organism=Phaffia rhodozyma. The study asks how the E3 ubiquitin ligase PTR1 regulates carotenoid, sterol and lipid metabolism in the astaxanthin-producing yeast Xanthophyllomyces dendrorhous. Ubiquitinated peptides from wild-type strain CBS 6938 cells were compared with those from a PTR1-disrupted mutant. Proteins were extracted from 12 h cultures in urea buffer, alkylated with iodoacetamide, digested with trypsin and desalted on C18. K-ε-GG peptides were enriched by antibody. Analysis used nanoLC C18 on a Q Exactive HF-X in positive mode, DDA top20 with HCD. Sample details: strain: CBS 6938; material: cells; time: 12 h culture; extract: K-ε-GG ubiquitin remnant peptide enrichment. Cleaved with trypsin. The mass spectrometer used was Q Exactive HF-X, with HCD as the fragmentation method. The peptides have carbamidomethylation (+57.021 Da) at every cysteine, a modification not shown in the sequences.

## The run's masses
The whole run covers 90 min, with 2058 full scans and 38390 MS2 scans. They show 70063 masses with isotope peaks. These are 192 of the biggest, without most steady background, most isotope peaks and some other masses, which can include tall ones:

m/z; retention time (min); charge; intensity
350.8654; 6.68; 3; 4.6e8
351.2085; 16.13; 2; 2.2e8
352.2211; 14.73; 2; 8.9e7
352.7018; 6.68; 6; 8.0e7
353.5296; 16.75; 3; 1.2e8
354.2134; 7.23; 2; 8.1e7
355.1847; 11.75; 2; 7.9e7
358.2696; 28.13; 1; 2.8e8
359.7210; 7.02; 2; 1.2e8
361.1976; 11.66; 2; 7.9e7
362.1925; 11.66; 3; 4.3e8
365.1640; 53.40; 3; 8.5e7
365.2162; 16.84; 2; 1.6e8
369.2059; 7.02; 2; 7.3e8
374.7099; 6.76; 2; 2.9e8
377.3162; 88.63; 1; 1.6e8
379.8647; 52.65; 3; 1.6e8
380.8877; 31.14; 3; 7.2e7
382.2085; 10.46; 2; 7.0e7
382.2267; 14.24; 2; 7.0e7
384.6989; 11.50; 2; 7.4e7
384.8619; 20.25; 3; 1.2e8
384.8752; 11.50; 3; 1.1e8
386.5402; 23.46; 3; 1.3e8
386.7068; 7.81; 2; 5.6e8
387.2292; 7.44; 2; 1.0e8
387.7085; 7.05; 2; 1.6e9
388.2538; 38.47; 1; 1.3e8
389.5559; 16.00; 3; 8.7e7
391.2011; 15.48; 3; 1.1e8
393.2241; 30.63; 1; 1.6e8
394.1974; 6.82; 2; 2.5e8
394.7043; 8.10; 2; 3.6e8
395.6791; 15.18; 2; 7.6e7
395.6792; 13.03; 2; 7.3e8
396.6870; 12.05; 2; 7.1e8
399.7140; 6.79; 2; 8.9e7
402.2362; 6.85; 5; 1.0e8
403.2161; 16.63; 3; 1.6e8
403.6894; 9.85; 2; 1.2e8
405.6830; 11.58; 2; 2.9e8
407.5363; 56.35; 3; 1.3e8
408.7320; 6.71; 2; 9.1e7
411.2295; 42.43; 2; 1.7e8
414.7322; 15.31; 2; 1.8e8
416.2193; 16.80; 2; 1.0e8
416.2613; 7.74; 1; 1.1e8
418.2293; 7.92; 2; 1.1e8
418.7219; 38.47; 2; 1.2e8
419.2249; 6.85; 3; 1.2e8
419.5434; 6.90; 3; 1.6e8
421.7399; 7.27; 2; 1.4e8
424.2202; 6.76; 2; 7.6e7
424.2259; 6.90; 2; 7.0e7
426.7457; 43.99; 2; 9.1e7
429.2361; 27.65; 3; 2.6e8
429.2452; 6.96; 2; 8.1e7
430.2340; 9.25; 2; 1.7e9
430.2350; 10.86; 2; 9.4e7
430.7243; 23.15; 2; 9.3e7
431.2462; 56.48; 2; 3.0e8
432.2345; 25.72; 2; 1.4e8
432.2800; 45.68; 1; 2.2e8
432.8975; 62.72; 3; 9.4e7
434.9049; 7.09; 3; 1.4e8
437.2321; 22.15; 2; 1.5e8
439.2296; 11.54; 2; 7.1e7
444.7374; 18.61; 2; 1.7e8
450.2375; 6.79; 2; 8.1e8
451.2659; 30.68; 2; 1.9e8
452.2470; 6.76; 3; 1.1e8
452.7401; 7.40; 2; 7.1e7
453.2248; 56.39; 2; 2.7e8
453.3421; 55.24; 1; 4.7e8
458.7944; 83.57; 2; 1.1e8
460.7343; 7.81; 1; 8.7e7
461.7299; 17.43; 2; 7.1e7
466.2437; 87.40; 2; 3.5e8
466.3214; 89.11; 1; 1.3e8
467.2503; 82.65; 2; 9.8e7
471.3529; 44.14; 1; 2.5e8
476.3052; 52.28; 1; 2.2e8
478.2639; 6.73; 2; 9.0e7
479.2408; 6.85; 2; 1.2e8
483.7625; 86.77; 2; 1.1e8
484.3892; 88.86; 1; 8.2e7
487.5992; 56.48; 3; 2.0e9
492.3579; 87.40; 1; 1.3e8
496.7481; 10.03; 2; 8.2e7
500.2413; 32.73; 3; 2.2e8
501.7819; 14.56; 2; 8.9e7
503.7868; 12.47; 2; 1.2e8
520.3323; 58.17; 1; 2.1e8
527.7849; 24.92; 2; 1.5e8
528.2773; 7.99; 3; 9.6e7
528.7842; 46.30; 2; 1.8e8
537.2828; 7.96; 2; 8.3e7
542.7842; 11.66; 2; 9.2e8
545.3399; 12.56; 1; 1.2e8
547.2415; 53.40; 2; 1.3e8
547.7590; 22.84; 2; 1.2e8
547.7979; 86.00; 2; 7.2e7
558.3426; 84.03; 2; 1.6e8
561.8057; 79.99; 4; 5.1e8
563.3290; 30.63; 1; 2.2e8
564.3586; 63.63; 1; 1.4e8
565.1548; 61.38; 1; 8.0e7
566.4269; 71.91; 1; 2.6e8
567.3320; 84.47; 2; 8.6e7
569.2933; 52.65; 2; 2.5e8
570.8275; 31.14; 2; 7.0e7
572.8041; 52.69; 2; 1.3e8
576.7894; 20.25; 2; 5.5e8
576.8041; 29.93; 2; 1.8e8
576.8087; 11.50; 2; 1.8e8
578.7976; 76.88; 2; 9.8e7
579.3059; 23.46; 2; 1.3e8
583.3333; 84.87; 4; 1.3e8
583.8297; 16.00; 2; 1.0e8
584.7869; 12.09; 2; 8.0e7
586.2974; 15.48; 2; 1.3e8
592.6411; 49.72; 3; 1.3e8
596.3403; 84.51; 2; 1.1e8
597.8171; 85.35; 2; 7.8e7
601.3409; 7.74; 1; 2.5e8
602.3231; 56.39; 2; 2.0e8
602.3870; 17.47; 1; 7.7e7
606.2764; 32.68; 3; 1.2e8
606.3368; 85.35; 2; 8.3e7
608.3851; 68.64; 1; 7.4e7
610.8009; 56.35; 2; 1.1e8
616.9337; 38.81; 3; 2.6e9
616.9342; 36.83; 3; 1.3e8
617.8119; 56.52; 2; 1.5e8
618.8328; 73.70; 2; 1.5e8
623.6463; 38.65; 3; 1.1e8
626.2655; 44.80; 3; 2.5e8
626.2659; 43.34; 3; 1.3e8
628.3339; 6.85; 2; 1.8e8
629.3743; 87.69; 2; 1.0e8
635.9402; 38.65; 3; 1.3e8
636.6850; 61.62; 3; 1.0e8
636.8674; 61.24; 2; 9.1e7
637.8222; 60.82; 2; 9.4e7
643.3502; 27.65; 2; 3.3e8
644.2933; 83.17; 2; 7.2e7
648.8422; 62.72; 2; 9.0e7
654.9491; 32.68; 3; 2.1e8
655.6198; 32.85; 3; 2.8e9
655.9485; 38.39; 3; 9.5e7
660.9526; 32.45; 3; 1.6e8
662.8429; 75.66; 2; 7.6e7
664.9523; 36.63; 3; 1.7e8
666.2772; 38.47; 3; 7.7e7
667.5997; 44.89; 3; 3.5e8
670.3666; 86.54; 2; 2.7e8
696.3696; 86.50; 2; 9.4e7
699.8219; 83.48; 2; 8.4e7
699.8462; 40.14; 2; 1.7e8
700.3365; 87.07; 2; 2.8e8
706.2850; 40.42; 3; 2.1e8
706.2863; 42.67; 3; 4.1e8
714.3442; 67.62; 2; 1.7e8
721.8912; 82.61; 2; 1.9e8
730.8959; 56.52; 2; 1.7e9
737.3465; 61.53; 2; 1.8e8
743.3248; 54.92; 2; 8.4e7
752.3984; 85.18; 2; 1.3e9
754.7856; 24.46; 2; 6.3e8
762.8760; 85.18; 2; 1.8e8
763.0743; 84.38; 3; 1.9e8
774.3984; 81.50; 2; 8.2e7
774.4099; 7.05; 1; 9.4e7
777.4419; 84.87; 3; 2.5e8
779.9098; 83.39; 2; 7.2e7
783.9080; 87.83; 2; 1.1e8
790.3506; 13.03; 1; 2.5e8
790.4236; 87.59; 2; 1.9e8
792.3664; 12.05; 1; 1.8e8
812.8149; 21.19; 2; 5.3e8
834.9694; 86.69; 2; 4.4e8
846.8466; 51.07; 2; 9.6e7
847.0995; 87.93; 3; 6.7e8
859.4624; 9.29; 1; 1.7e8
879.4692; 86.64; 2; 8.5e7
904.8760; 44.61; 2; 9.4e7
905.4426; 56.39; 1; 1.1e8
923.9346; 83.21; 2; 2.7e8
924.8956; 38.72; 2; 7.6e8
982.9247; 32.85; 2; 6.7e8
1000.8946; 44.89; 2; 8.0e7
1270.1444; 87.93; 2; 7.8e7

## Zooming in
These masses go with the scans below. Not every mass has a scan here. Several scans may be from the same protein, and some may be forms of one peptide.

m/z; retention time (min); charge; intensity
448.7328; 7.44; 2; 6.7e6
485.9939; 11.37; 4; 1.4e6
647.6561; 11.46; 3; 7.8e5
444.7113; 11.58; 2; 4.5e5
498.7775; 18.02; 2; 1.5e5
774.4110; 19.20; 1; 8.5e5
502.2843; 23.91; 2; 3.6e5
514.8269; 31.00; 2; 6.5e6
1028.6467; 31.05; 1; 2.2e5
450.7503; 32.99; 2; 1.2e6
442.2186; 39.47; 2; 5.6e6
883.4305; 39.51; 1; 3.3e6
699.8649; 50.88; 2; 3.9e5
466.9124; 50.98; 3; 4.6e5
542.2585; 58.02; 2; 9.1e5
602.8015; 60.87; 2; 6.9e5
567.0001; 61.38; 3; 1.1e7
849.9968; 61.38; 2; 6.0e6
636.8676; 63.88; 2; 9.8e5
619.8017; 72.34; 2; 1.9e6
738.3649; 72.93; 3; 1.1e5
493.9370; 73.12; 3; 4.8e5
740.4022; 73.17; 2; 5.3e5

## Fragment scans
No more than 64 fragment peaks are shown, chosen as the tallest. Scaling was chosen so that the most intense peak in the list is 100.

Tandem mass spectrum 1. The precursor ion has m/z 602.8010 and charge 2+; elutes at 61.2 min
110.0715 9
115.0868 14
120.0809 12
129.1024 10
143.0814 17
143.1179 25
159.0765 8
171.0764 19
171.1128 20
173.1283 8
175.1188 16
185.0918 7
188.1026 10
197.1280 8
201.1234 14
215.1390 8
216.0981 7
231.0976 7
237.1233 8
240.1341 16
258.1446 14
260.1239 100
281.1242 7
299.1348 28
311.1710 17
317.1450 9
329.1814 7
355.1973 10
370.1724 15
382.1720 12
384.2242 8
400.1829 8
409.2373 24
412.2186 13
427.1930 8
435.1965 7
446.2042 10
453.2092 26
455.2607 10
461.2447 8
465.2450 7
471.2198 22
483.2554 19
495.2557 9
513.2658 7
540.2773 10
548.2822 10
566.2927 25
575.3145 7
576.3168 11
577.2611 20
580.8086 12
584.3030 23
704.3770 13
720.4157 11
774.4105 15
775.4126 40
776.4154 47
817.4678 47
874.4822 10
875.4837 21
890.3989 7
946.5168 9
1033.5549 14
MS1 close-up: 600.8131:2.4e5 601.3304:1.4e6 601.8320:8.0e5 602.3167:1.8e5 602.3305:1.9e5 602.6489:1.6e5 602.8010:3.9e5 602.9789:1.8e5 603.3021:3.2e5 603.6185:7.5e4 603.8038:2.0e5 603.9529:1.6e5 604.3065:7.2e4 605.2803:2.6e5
Call: unidentified

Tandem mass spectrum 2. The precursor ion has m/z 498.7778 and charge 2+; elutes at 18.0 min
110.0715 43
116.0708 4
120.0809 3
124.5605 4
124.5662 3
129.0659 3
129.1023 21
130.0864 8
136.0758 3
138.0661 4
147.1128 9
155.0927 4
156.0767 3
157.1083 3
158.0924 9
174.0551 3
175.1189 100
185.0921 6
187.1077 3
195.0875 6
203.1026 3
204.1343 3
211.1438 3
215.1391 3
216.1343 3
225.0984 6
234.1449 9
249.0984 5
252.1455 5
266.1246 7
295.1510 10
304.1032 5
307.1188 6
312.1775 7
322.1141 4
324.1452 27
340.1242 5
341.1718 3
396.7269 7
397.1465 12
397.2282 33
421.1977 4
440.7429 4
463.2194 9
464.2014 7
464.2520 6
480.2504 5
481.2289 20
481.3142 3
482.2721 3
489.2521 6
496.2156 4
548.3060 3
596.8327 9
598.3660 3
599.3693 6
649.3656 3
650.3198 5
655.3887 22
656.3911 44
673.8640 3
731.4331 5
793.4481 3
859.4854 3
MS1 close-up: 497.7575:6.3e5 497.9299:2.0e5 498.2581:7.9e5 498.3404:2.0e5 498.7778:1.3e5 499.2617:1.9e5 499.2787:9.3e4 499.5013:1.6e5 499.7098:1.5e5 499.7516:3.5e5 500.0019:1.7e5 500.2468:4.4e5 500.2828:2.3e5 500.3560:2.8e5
Call: HQIEAALSK (prob. 0.99)
Labelled peaks:
110.0715,H immonium
129.1023,y(1)-18
130.0864,y(1)-17
147.1128,y(1)
216.1343,y(2)-18
234.1449,y(2)
249.0984,b(2)-17
266.1246,b(2)
650.3198,b(6)
731.4331,y(7)
859.4854,y(8)
Likely co-fragmented peptide: DSHGVPQVR (2+), giving y(1) 175.1189, b(3) 340.1242, b(4) 397.1465, b(5) 496.2156, y(5) 598.3660, y(6) 655.3887

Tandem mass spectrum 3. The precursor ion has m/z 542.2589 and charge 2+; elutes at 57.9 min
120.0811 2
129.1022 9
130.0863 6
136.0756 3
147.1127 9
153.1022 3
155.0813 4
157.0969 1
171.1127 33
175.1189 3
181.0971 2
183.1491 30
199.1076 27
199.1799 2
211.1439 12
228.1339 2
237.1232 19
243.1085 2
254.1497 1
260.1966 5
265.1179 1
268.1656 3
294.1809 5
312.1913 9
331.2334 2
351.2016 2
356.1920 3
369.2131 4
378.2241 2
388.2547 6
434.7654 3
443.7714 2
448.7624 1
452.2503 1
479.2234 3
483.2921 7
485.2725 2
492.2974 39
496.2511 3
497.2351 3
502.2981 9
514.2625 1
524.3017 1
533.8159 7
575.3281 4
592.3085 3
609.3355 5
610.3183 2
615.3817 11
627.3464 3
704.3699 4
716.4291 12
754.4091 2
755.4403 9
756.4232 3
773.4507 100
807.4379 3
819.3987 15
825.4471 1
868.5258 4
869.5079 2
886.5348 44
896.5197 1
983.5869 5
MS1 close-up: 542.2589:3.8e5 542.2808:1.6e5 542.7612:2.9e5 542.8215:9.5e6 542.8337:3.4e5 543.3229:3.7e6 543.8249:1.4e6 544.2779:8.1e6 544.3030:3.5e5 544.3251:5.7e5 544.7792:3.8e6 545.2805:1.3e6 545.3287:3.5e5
Call: TYDETWIR (prob. 0.90)
Labelled peaks:
136.0756,Y immonium
175.1189,y(1)
237.1232,a(2)
265.1179,b(2)
575.3281,y(4)
704.3699,y(5)
819.3987,y(6)
Likely co-fragmented peptide: TPIGTLNGALK (2+), giving y(1) 147.1127, b(2) 199.1076, y(2) 260.1966, b(3) 312.1913, y(3) 331.2334, b(4) 369.2131, y(4) 388.2547, y(5) 502.2981, y(6) 615.3817, y(7) 716.4291, b(8) 754.4091, y(8) 773.4507, b(9) 825.4471, y(9) 886.5348, y(10) 983.5869

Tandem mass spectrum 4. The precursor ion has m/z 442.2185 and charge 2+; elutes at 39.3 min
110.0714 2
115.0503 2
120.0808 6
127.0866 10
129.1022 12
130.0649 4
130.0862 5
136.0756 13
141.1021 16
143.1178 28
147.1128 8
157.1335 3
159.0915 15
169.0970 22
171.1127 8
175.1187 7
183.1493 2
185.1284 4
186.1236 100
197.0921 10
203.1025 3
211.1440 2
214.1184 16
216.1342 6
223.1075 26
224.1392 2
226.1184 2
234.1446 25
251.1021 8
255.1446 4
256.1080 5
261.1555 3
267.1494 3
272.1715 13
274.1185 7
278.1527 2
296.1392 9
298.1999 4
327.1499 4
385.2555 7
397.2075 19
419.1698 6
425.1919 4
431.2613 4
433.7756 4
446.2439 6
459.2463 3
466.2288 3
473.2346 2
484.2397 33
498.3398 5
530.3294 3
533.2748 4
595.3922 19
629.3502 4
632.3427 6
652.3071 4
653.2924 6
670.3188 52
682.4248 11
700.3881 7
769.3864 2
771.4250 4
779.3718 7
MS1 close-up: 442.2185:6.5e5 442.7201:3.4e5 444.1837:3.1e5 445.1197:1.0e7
Call: NVWSYSK (prob. 0.99)
Labelled peaks:
129.1022,y(1)-18
130.0862,y(1)-17
136.0756,Y immonium
147.1128,y(1)
159.0915,W immonium
186.1236,a(2)
197.0921,b(2)-17
214.1184,b(2)
216.1342,y(2)-18
223.1075,int. SY-28
234.1446,y(2)
251.1021,int. SY
256.1080,int. WS-18
274.1185,int. WS
327.1499,y(5)-17^2+
397.2075,y(3)
466.2288,y(4)-18
484.2397,y(4)
652.3071,y(5)-18
653.2924,y(5)-17
670.3188,y(5)
769.3864,y(6)

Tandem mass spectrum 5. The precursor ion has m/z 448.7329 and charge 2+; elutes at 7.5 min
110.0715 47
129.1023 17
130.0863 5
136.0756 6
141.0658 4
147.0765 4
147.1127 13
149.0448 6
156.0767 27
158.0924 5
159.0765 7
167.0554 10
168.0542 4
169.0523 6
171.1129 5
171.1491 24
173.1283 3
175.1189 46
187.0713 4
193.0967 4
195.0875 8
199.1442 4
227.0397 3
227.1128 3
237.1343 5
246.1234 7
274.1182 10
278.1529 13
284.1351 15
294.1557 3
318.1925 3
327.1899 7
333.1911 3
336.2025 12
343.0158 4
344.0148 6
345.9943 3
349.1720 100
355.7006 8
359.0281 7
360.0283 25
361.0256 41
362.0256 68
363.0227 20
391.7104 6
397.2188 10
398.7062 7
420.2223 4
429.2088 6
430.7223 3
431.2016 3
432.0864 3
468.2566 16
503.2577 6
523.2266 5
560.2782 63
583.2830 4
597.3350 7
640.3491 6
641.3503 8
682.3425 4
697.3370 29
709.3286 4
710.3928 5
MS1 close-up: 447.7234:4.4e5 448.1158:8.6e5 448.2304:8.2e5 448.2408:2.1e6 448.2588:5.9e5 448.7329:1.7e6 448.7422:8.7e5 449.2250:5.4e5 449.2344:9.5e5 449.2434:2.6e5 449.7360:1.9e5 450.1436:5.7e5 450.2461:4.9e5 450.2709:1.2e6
Call: GEK[+114.0429]AIGAH (prob. 0.99)
Labelled peaks:
110.0715,H immonium
156.0767,y(1)
159.0765,a(2)
187.0713,b(2)
227.1128,y(2)
284.1351,y(3)
355.7006,y(6)^2+
397.2188,y(4)
420.2223,y(7)^2+
429.2088,b(3)
468.2566,y(5)
710.3928,y(6)
Likely co-fragmented peptide: VVHGVNDR (2+), giving y(1) 175.1189, b(2) 199.1442, b(3) 336.2025, y(4) 503.2577, y(5) 560.2782, y(6) 697.3370

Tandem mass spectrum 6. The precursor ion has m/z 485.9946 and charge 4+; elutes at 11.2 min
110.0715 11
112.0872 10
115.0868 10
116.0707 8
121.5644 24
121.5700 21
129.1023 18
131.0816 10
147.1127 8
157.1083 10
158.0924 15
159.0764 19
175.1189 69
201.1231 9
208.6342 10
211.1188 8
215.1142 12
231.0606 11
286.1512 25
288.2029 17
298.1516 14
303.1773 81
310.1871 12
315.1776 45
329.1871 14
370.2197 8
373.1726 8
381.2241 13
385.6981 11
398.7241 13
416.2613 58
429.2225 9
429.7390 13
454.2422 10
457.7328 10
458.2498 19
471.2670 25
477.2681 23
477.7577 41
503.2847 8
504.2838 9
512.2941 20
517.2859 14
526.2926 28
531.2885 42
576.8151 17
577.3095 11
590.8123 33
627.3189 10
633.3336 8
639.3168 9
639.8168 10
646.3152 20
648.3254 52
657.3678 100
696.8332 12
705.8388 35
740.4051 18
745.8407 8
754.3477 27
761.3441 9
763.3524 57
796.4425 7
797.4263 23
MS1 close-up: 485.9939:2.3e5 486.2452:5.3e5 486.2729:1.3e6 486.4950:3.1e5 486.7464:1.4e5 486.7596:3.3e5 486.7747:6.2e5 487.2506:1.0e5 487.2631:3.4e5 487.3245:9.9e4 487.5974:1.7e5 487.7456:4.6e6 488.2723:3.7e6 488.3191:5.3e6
Call: RPSK[+114.0429]RPGGTEDDDLQR (prob. 0.99)
Labelled peaks:
112.0872,R-17 immonium
157.1083,y(1)-18
158.0924,y(1)-17
175.1189,y(1)
208.6342,y(3)^2+
231.0606,int. DD
286.1512,y(2)-17
303.1773,y(2)
370.2197,b(5)^2+
416.2613,y(3)
517.2859,b(9)-18^2+
526.2926,b(9)^2+
531.2885,y(4)
590.8123,b(10)^2+
639.3168,b(11)-18^2+
639.8168,b(11)-17^2+
646.3152,y(5)
648.3254,b(11)^2+
696.8332,b(12)-18^2+
705.8388,b(12)^2+
754.3477,b(13)-18^2+
761.3441,y(6)
763.3524,b(13)^2+
Likely co-fragmented peptide: SARPSAGLGR (2+), giving b(2) 159.0764, b(3) 315.1776, b(7) 627.3189, y(7) 657.3678, b(8) 740.4051, b(9) 797.4263

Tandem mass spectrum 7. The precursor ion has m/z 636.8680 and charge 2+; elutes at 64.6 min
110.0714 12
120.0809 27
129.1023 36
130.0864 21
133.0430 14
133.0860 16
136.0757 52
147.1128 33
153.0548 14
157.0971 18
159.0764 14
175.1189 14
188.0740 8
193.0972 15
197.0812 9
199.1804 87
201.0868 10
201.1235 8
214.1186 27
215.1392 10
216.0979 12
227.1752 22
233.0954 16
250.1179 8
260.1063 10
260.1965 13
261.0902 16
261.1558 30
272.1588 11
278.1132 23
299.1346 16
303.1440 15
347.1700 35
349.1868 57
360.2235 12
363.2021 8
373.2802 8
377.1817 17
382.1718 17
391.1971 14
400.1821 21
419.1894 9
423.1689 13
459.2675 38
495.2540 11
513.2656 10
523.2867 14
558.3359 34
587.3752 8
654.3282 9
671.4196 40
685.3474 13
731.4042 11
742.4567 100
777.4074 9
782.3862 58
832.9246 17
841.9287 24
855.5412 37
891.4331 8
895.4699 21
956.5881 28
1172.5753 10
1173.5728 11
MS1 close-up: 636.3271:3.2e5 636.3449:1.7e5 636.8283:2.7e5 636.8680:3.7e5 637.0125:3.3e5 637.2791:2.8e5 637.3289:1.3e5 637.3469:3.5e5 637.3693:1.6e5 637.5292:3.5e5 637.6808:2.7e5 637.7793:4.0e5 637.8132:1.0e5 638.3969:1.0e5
Call: TGGTTIALVGQVR (prob. 0.99)
Labelled peaks:
159.0764,b(2)
175.1189,y(1)
216.0979,b(3)
299.1346,b(4)-18
400.1821,b(5)-18
459.2675,y(4)
513.2656,b(6)-18
558.3359,y(5)
671.4196,y(6)
742.4567,y(7)
855.5412,y(8)
956.5881,y(9)
Likely co-fragmented peptide: VGGYIGAMYVNK (2+), giving y(1) 147.1128, b(2) 157.0971, b(3) 214.1186, y(2) 261.1558, y(3) 360.2235, b(4) 377.1817, y(4) 523.2867, y(5) 654.3282, y(7) 782.3862, y(8) 895.4699, y(11) 1172.5753

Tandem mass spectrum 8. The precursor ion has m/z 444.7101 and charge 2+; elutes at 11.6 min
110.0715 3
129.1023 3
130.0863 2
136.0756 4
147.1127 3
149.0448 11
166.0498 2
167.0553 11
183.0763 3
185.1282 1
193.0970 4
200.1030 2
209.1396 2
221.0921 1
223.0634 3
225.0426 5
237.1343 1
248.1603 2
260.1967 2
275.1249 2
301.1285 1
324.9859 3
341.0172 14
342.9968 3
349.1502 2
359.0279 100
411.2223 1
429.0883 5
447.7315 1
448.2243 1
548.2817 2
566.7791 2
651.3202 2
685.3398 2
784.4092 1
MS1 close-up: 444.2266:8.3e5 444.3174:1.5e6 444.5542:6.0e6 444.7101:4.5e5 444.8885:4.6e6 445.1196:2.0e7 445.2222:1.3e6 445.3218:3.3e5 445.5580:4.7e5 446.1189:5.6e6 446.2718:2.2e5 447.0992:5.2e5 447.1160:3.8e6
Call: MPAHYGGR (prob. 0.50); none of these (prob. 0.50)
Labelled peaks:
110.0715,H immonium
136.0756,Y immonium

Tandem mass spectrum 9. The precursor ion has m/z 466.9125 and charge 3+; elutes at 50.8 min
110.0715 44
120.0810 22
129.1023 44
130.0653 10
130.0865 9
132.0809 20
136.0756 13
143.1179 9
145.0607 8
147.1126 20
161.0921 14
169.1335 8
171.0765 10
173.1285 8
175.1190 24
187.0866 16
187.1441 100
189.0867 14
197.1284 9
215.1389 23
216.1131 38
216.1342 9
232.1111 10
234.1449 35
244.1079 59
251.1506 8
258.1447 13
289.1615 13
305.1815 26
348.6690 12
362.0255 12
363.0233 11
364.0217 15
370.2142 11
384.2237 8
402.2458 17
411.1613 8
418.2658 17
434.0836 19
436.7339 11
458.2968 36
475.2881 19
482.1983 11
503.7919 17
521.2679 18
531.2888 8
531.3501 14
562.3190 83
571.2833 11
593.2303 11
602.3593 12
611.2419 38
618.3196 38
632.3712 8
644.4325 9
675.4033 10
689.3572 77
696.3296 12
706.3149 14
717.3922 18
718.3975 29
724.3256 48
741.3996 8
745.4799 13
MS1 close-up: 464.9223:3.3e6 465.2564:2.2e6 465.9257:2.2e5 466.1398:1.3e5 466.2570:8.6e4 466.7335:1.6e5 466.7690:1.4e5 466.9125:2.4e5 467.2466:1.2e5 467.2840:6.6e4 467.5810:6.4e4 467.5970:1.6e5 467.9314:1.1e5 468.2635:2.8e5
Call: TDGHAELISGLASK (prob. 0.99)
Labelled peaks:
110.0715,H immonium
129.1023,y(1)-18
130.0865,y(1)-17
147.1126,y(1)
189.0867,a(2)
216.1342,y(2)-18
234.1449,y(2)
258.1447,int. ISG
305.1815,y(3)
411.1613,b(4)
418.2658,y(4)
475.2881,y(5)
482.1983,b(5)
562.3190,y(6)
593.2303,b(6)-18
611.2419,b(6)
675.4033,y(7)
696.3296,a(7)
706.3149,b(7)-18
724.3256,b(7)

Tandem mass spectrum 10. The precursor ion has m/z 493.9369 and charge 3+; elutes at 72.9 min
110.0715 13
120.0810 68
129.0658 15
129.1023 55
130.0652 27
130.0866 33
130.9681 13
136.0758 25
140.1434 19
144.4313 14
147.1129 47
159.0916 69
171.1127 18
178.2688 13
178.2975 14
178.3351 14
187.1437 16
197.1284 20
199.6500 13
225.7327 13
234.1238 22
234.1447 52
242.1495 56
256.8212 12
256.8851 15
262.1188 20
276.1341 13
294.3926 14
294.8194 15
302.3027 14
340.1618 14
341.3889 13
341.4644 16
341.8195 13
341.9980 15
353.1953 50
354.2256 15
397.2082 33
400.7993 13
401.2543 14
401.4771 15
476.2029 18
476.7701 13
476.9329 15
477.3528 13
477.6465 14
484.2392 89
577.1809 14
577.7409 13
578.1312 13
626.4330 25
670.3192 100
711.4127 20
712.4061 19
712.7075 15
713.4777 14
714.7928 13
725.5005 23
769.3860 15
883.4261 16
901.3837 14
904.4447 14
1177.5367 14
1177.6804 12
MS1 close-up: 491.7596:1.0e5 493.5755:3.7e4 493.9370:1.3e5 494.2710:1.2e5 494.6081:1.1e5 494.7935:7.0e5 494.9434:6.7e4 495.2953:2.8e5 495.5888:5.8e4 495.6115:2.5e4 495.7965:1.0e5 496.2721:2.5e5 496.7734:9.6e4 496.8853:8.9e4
Relative to scan 4, the neutral mass is about 596.37 Da heavier. Recurring here: that scan's y(1), y(2), y(3), y(4), y(5) and y(6).
Call: AGLLK[+114.0429]NVWSYSK (prob. 0.99)
Labelled peaks:
129.0658,b(2)
129.1023,y(1)-18
130.0866,y(1)-17
136.0758,Y immonium
147.1129,y(1)
159.0916,W immonium
234.1447,y(2)
242.1495,b(3)
397.2082,y(3)
484.2392,y(4)
670.3192,y(5)
711.4127,b(6)
769.3860,y(6)
883.4261,y(7)

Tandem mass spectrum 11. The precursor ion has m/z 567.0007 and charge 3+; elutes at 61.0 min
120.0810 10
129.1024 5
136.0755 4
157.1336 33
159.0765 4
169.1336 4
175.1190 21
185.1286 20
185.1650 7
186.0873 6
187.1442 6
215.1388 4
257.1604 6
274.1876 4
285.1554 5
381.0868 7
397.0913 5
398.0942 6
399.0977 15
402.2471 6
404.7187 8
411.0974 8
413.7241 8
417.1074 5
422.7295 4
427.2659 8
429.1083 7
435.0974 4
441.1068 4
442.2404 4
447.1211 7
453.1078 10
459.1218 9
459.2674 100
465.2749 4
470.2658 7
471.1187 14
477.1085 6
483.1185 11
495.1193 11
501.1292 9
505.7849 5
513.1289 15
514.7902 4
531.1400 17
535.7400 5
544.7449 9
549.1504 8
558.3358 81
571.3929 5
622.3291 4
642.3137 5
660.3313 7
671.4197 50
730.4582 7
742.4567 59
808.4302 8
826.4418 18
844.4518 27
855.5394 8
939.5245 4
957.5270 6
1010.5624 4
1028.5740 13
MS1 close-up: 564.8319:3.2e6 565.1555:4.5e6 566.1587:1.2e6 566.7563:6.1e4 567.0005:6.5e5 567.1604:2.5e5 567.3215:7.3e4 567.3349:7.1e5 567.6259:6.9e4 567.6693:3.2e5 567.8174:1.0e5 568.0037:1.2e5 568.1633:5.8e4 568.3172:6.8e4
Against scan 7, the neutral mass is about 426.26 Da heavier. Shared peaks include that scan's y(1), y(4), y(5), y(6), y(7) and y(8).
Call: AIK[+114.0429]TGGTTIALVGQVR (prob. 0.99)
Labelled peaks:
157.1336,a(2)
159.0765,int. TG
175.1190,y(1)
185.1286,b(2)
186.0873,int. GQ
187.1442,int. TI-28
215.1388,int. TI
257.1604,y(2)-17
274.1876,y(2)
285.1554,int. VGQ
402.2471,y(3)
413.7241,b(8)-18^2+
422.7295,b(8)^2+
427.2659,b(3)
442.2404,y(4)-17
459.2674,y(4)
470.2658,b(9)-18^2+
505.7849,b(10)-18^2+
514.7902,b(10)^2+
558.3358,y(5)
671.4197,y(6)
742.4567,y(7)
826.4418,b(8)-18
844.4518,b(8)
855.5394,y(8)
939.5245,b(9)-18
957.5270,b(9)
1010.5624,b(10)-18
1028.5740,b(10)

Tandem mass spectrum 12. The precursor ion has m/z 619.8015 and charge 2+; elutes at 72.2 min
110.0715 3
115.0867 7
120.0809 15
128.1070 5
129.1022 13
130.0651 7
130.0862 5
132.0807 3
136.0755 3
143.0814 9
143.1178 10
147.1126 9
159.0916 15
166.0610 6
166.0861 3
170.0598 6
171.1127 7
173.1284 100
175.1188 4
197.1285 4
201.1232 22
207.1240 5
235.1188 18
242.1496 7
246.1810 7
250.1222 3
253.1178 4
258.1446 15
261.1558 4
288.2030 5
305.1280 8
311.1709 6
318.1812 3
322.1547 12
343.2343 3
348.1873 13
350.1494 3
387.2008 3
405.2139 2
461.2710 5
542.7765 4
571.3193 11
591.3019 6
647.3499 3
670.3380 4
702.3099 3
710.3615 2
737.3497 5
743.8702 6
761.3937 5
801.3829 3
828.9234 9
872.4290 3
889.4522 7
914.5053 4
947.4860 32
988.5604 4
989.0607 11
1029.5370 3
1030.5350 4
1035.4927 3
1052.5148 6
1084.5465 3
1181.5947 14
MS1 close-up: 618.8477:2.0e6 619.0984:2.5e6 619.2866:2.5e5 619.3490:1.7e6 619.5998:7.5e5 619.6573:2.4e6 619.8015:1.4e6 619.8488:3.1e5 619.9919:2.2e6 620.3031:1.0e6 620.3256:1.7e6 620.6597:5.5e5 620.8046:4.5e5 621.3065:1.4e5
Call: WYQNWISNK (prob. 0.99)
Labelled peaks:
129.1022,y(1)-18
130.0862,y(1)-17
136.0755,Y immonium
147.1126,y(1)
159.0916,W immonium
261.1558,y(2)
322.1547,a(2)
348.1873,y(3)
350.1494,b(2)
461.2710,y(4)
647.3499,y(5)
761.3937,y(6)
872.4290,y(7)-17
889.4522,y(7)
1035.4927,y(8)-17
1052.5148,y(8)
Likely co-fragmented peptide: TVGLFSAPHPITCTEVK (3+), giving b(2) 201.1232, y(2) 246.1810, b(3) 258.1446, y(6) 737.3497, y(8) 947.4860, y(9) 1084.5465, y(10) 1181.5947

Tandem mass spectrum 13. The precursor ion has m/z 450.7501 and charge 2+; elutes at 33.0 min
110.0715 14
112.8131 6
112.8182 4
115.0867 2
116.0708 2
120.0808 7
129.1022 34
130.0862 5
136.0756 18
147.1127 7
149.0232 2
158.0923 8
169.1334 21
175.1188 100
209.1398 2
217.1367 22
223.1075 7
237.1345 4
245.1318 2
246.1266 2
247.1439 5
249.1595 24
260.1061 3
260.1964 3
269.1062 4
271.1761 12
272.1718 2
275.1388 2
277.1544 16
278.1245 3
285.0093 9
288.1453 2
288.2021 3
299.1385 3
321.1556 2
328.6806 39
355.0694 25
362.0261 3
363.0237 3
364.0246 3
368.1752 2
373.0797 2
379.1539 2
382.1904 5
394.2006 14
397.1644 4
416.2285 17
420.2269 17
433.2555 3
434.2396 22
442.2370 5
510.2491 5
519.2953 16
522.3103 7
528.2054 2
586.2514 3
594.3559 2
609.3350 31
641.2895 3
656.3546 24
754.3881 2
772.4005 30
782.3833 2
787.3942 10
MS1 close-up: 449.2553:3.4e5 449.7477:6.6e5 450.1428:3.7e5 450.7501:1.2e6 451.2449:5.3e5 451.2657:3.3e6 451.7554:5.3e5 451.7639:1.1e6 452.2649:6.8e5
Call: KYSSFLR (prob. 0.99)
Labelled peaks:
120.0808,F immonium
136.0756,Y immonium
158.0923,y(1)-17
175.1188,y(1)
271.1761,y(2)-17
275.1388,b(2)-17
288.2021,y(2)
442.2370,p-17^2+
522.3103,y(4)
609.3350,y(5)
754.3881,y(6)-18
772.4005,y(6)

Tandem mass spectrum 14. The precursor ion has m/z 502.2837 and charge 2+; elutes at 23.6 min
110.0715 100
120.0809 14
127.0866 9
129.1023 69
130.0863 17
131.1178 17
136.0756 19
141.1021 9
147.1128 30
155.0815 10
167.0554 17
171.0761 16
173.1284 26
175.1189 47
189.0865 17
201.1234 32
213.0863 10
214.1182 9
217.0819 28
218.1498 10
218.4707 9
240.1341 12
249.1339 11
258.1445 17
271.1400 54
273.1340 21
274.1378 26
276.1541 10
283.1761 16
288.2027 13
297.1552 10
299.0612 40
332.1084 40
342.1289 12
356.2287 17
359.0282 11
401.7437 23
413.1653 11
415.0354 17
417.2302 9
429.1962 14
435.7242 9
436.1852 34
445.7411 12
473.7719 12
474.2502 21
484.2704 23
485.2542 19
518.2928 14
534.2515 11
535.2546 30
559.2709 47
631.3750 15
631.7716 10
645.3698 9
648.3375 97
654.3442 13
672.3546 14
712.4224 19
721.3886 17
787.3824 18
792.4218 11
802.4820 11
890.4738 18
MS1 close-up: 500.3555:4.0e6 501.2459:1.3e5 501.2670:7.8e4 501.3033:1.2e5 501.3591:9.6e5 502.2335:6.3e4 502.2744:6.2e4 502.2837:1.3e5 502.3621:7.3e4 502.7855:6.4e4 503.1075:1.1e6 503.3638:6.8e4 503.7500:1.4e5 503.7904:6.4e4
Call: LK[+114.0429]LVCEK (prob. 0.99)
Labelled peaks:
129.1023,y(1)-18
130.0863,y(1)-17
147.1128,y(1)
258.1445,y(2)-18
276.1541,y(2)
356.2287,b(2)
436.1852,y(3)
445.7411,y(6)^2+
535.2546,y(4)
648.3375,y(5)
890.4738,y(6)
Likely co-fragmented peptide: TDDLPDEAK (2+), giving b(2) 217.0819, y(2) 218.1498, b(3) 332.1084, y(5) 559.2709, y(6) 672.3546, y(7) 787.3824

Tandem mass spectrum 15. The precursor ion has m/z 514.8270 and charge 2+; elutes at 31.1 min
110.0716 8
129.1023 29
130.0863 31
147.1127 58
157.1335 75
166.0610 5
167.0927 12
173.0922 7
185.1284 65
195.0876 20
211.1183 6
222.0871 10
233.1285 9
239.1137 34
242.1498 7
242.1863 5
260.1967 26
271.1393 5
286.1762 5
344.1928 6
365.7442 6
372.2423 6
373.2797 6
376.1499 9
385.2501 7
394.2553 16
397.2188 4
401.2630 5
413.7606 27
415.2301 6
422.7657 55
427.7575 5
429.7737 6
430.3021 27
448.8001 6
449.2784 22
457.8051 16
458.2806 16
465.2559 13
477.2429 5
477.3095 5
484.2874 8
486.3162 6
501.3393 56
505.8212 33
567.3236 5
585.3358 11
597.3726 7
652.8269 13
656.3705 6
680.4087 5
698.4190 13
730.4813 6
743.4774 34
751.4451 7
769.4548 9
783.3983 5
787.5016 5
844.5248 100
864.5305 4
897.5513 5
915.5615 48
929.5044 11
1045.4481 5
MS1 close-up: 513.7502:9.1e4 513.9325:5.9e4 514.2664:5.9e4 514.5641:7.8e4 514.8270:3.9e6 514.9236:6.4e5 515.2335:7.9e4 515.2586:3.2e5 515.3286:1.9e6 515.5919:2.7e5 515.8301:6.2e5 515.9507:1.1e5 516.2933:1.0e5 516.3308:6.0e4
Call: LATK[+114.0429]AGLLK (prob. 0.99)
Labelled peaks:
129.1023,y(1)-18
130.0863,y(1)-17
147.1127,y(1)
157.1335,a(2)
173.0922,int. AT
185.1284,b(2)
242.1498,int. AGL
242.1863,y(2)-18
260.1967,y(2)
286.1762,b(3)
344.1928,int. TK[+114.0429]
372.2423,y(6)^2+
373.2797,y(3)
397.2188,int. ATK[+114.0429]-18
413.7606,y(7)-18^2+
415.2301,int. ATK[+114.0429]
422.7657,y(7)^2+
430.3021,y(4)
449.2784,y(8)-18^2+
458.2806,y(8)^2+
484.2874,int. K[+114.0429]AGL
501.3393,y(5)
505.8212,p-18^2+
656.3705,b(6)
743.4774,y(6)
751.4451,b(7)-18
769.4548,b(7)
844.5248,y(7)
864.5305,b(8)-18
897.5513,y(8)-18
915.5615,y(8)

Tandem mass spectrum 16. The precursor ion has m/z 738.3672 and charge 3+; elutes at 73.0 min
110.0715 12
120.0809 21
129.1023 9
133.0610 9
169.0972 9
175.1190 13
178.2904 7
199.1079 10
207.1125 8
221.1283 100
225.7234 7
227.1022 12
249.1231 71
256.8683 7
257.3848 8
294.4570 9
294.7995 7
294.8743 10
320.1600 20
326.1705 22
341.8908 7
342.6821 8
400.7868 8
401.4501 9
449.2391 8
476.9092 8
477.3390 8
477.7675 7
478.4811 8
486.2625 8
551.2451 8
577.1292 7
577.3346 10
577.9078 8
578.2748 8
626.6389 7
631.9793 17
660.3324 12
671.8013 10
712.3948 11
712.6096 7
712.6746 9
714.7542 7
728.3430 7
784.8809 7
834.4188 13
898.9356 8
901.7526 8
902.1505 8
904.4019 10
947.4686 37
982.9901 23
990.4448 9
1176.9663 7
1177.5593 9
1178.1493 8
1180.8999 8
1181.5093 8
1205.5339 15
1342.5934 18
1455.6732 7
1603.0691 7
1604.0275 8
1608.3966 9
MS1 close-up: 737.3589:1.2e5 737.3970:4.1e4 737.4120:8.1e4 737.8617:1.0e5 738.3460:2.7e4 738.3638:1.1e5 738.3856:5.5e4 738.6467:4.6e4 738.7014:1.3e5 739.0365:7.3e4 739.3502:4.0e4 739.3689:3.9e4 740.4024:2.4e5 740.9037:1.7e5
Call: TFAPEVILHSQSQDEEQVR (prob. 0.99)
Labelled peaks:
110.0715,H immonium
120.0809,F immonium
169.0972,int. AP
175.1190,y(1)
199.1079,int. PE-28
221.1283,a(2)
227.1022,int. PE
249.1231,b(2)
320.1600,b(3)
326.1705,int. PEV
551.2451,y(9)-17^2+
631.9793,y(16)^3+
660.3324,y(5)
671.8013,y(11)^2+
728.3430,y(12)^2+
784.8809,y(13)^2+
834.4188,y(14)^2+
898.9356,y(15)^2+
947.4686,y(16)^2+
982.9901,y(17)^2+
990.4448,y(8)
1205.5339,y(10)
1342.5934,y(11)
1455.6732,y(12)

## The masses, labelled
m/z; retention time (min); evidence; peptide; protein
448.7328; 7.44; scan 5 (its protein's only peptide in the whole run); GEK[+114.0429]AIGAH; MARVEL domain-containing protein (A0A0F7SJX3) (rests on one peptide)
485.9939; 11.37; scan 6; RPSK[+114.0429]RPGGTEDDDLQR; Equilibrative nucleoside transporter protein (A0A0F7SLI9)
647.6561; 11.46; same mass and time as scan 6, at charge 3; RPSK[+114.0429]RPGGTEDDDLQR; Equilibrative nucleoside transporter protein (A0A0F7SLI9)
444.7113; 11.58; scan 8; MPAHYGGR (only a guess); Equilibrative nucleoside transporter protein (A0A0F7SLI9), if the peptide is right
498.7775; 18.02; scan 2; HQIEAALSK; tRNA (adenine(58)-N(1))-methyltransferase catalytic subunit TRM61 (A0A0F7SKV5)
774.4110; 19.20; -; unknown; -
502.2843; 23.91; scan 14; LK[+114.0429]LVCEK; sphingolipid C(9)-methyltransferase (A0A0F7SU23)
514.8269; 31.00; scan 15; LATK[+114.0429]AGLLK; 40S ribosomal protein S21 (A0A0F7SQ05)
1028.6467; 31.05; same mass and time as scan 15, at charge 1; LATK[+114.0429]AGLLK; 40S ribosomal protein S21 (A0A0F7SQ05)
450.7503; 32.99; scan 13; KYSSFLR; sphingolipid C(9)-methyltransferase (A0A0F7SU23)
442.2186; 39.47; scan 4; NVWSYSK; 40S ribosomal protein S21 (A0A0F7SQ05)
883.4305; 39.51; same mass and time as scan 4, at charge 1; NVWSYSK; 40S ribosomal protein S21 (A0A0F7SQ05)
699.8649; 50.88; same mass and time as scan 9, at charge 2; TDGHAELISGLASK; tRNA (adenine(58)-N(1))-methyltransferase catalytic subunit TRM61 (A0A0F7SKV5)
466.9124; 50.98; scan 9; TDGHAELISGLASK; tRNA (adenine(58)-N(1))-methyltransferase catalytic subunit TRM61 (A0A0F7SKV5)
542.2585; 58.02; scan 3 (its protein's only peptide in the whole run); TYDETWIR; Uncharacterized conserved protein with similarity to phosphopantothenoylcysteine synthetase/decarboxylase (A0A0F7SQ06) (rests on one peptide)
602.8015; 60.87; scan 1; unknown; -
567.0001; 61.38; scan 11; AIK[+114.0429]TGGTTIALVGQVR; 40S ribosomal protein S21 (A0A0F7SQ05)
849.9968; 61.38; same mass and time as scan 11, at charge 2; AIK[+114.0429]TGGTTIALVGQVR; 40S ribosomal protein S21 (A0A0F7SQ05)
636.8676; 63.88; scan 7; TGGTTIALVGQVR; 40S ribosomal protein S21 (A0A0F7SQ05)
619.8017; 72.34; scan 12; WYQNWISNK; sphingolipid C(9)-methyltransferase (A0A0F7SU23)
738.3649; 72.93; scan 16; TFAPEVILHSQSQDEEQVR; sphingolipid C(9)-methyltransferase (A0A0F7SU23)
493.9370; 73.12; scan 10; AGLLK[+114.0429]NVWSYSK; 40S ribosomal protein S21 (A0A0F7SQ05)
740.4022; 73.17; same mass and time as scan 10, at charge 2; AGLLK[+114.0429]NVWSYSK; 40S ribosomal protein S21 (A0A0F7SQ05)

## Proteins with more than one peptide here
- Scans 2 and 9: 2 peptides of tRNA (adenine(58)-N(1))-methyltransferase catalytic subunit TRM61 (A0A0F7SKV5, Phaffia rhodozyma). These scans cover residues 311-319 and 476-489 of its 495 residues.
- Scans 4, 7, 10, 11 and 15: 5 peptides of 40S ribosomal protein S21 (A0A0F7SQ05, Phaffia rhodozyma). These scans cover residues 45-60 and 72-87 of its 87 residues.
- Scans 12, 13, 14 and 16: 4 peptides of sphingolipid C(9)-methyltransferase (A0A0F7SU23, Phaffia rhodozyma). These scans cover residues 160-178, 220-226, 317-323 and 402-410 of its 479 residues.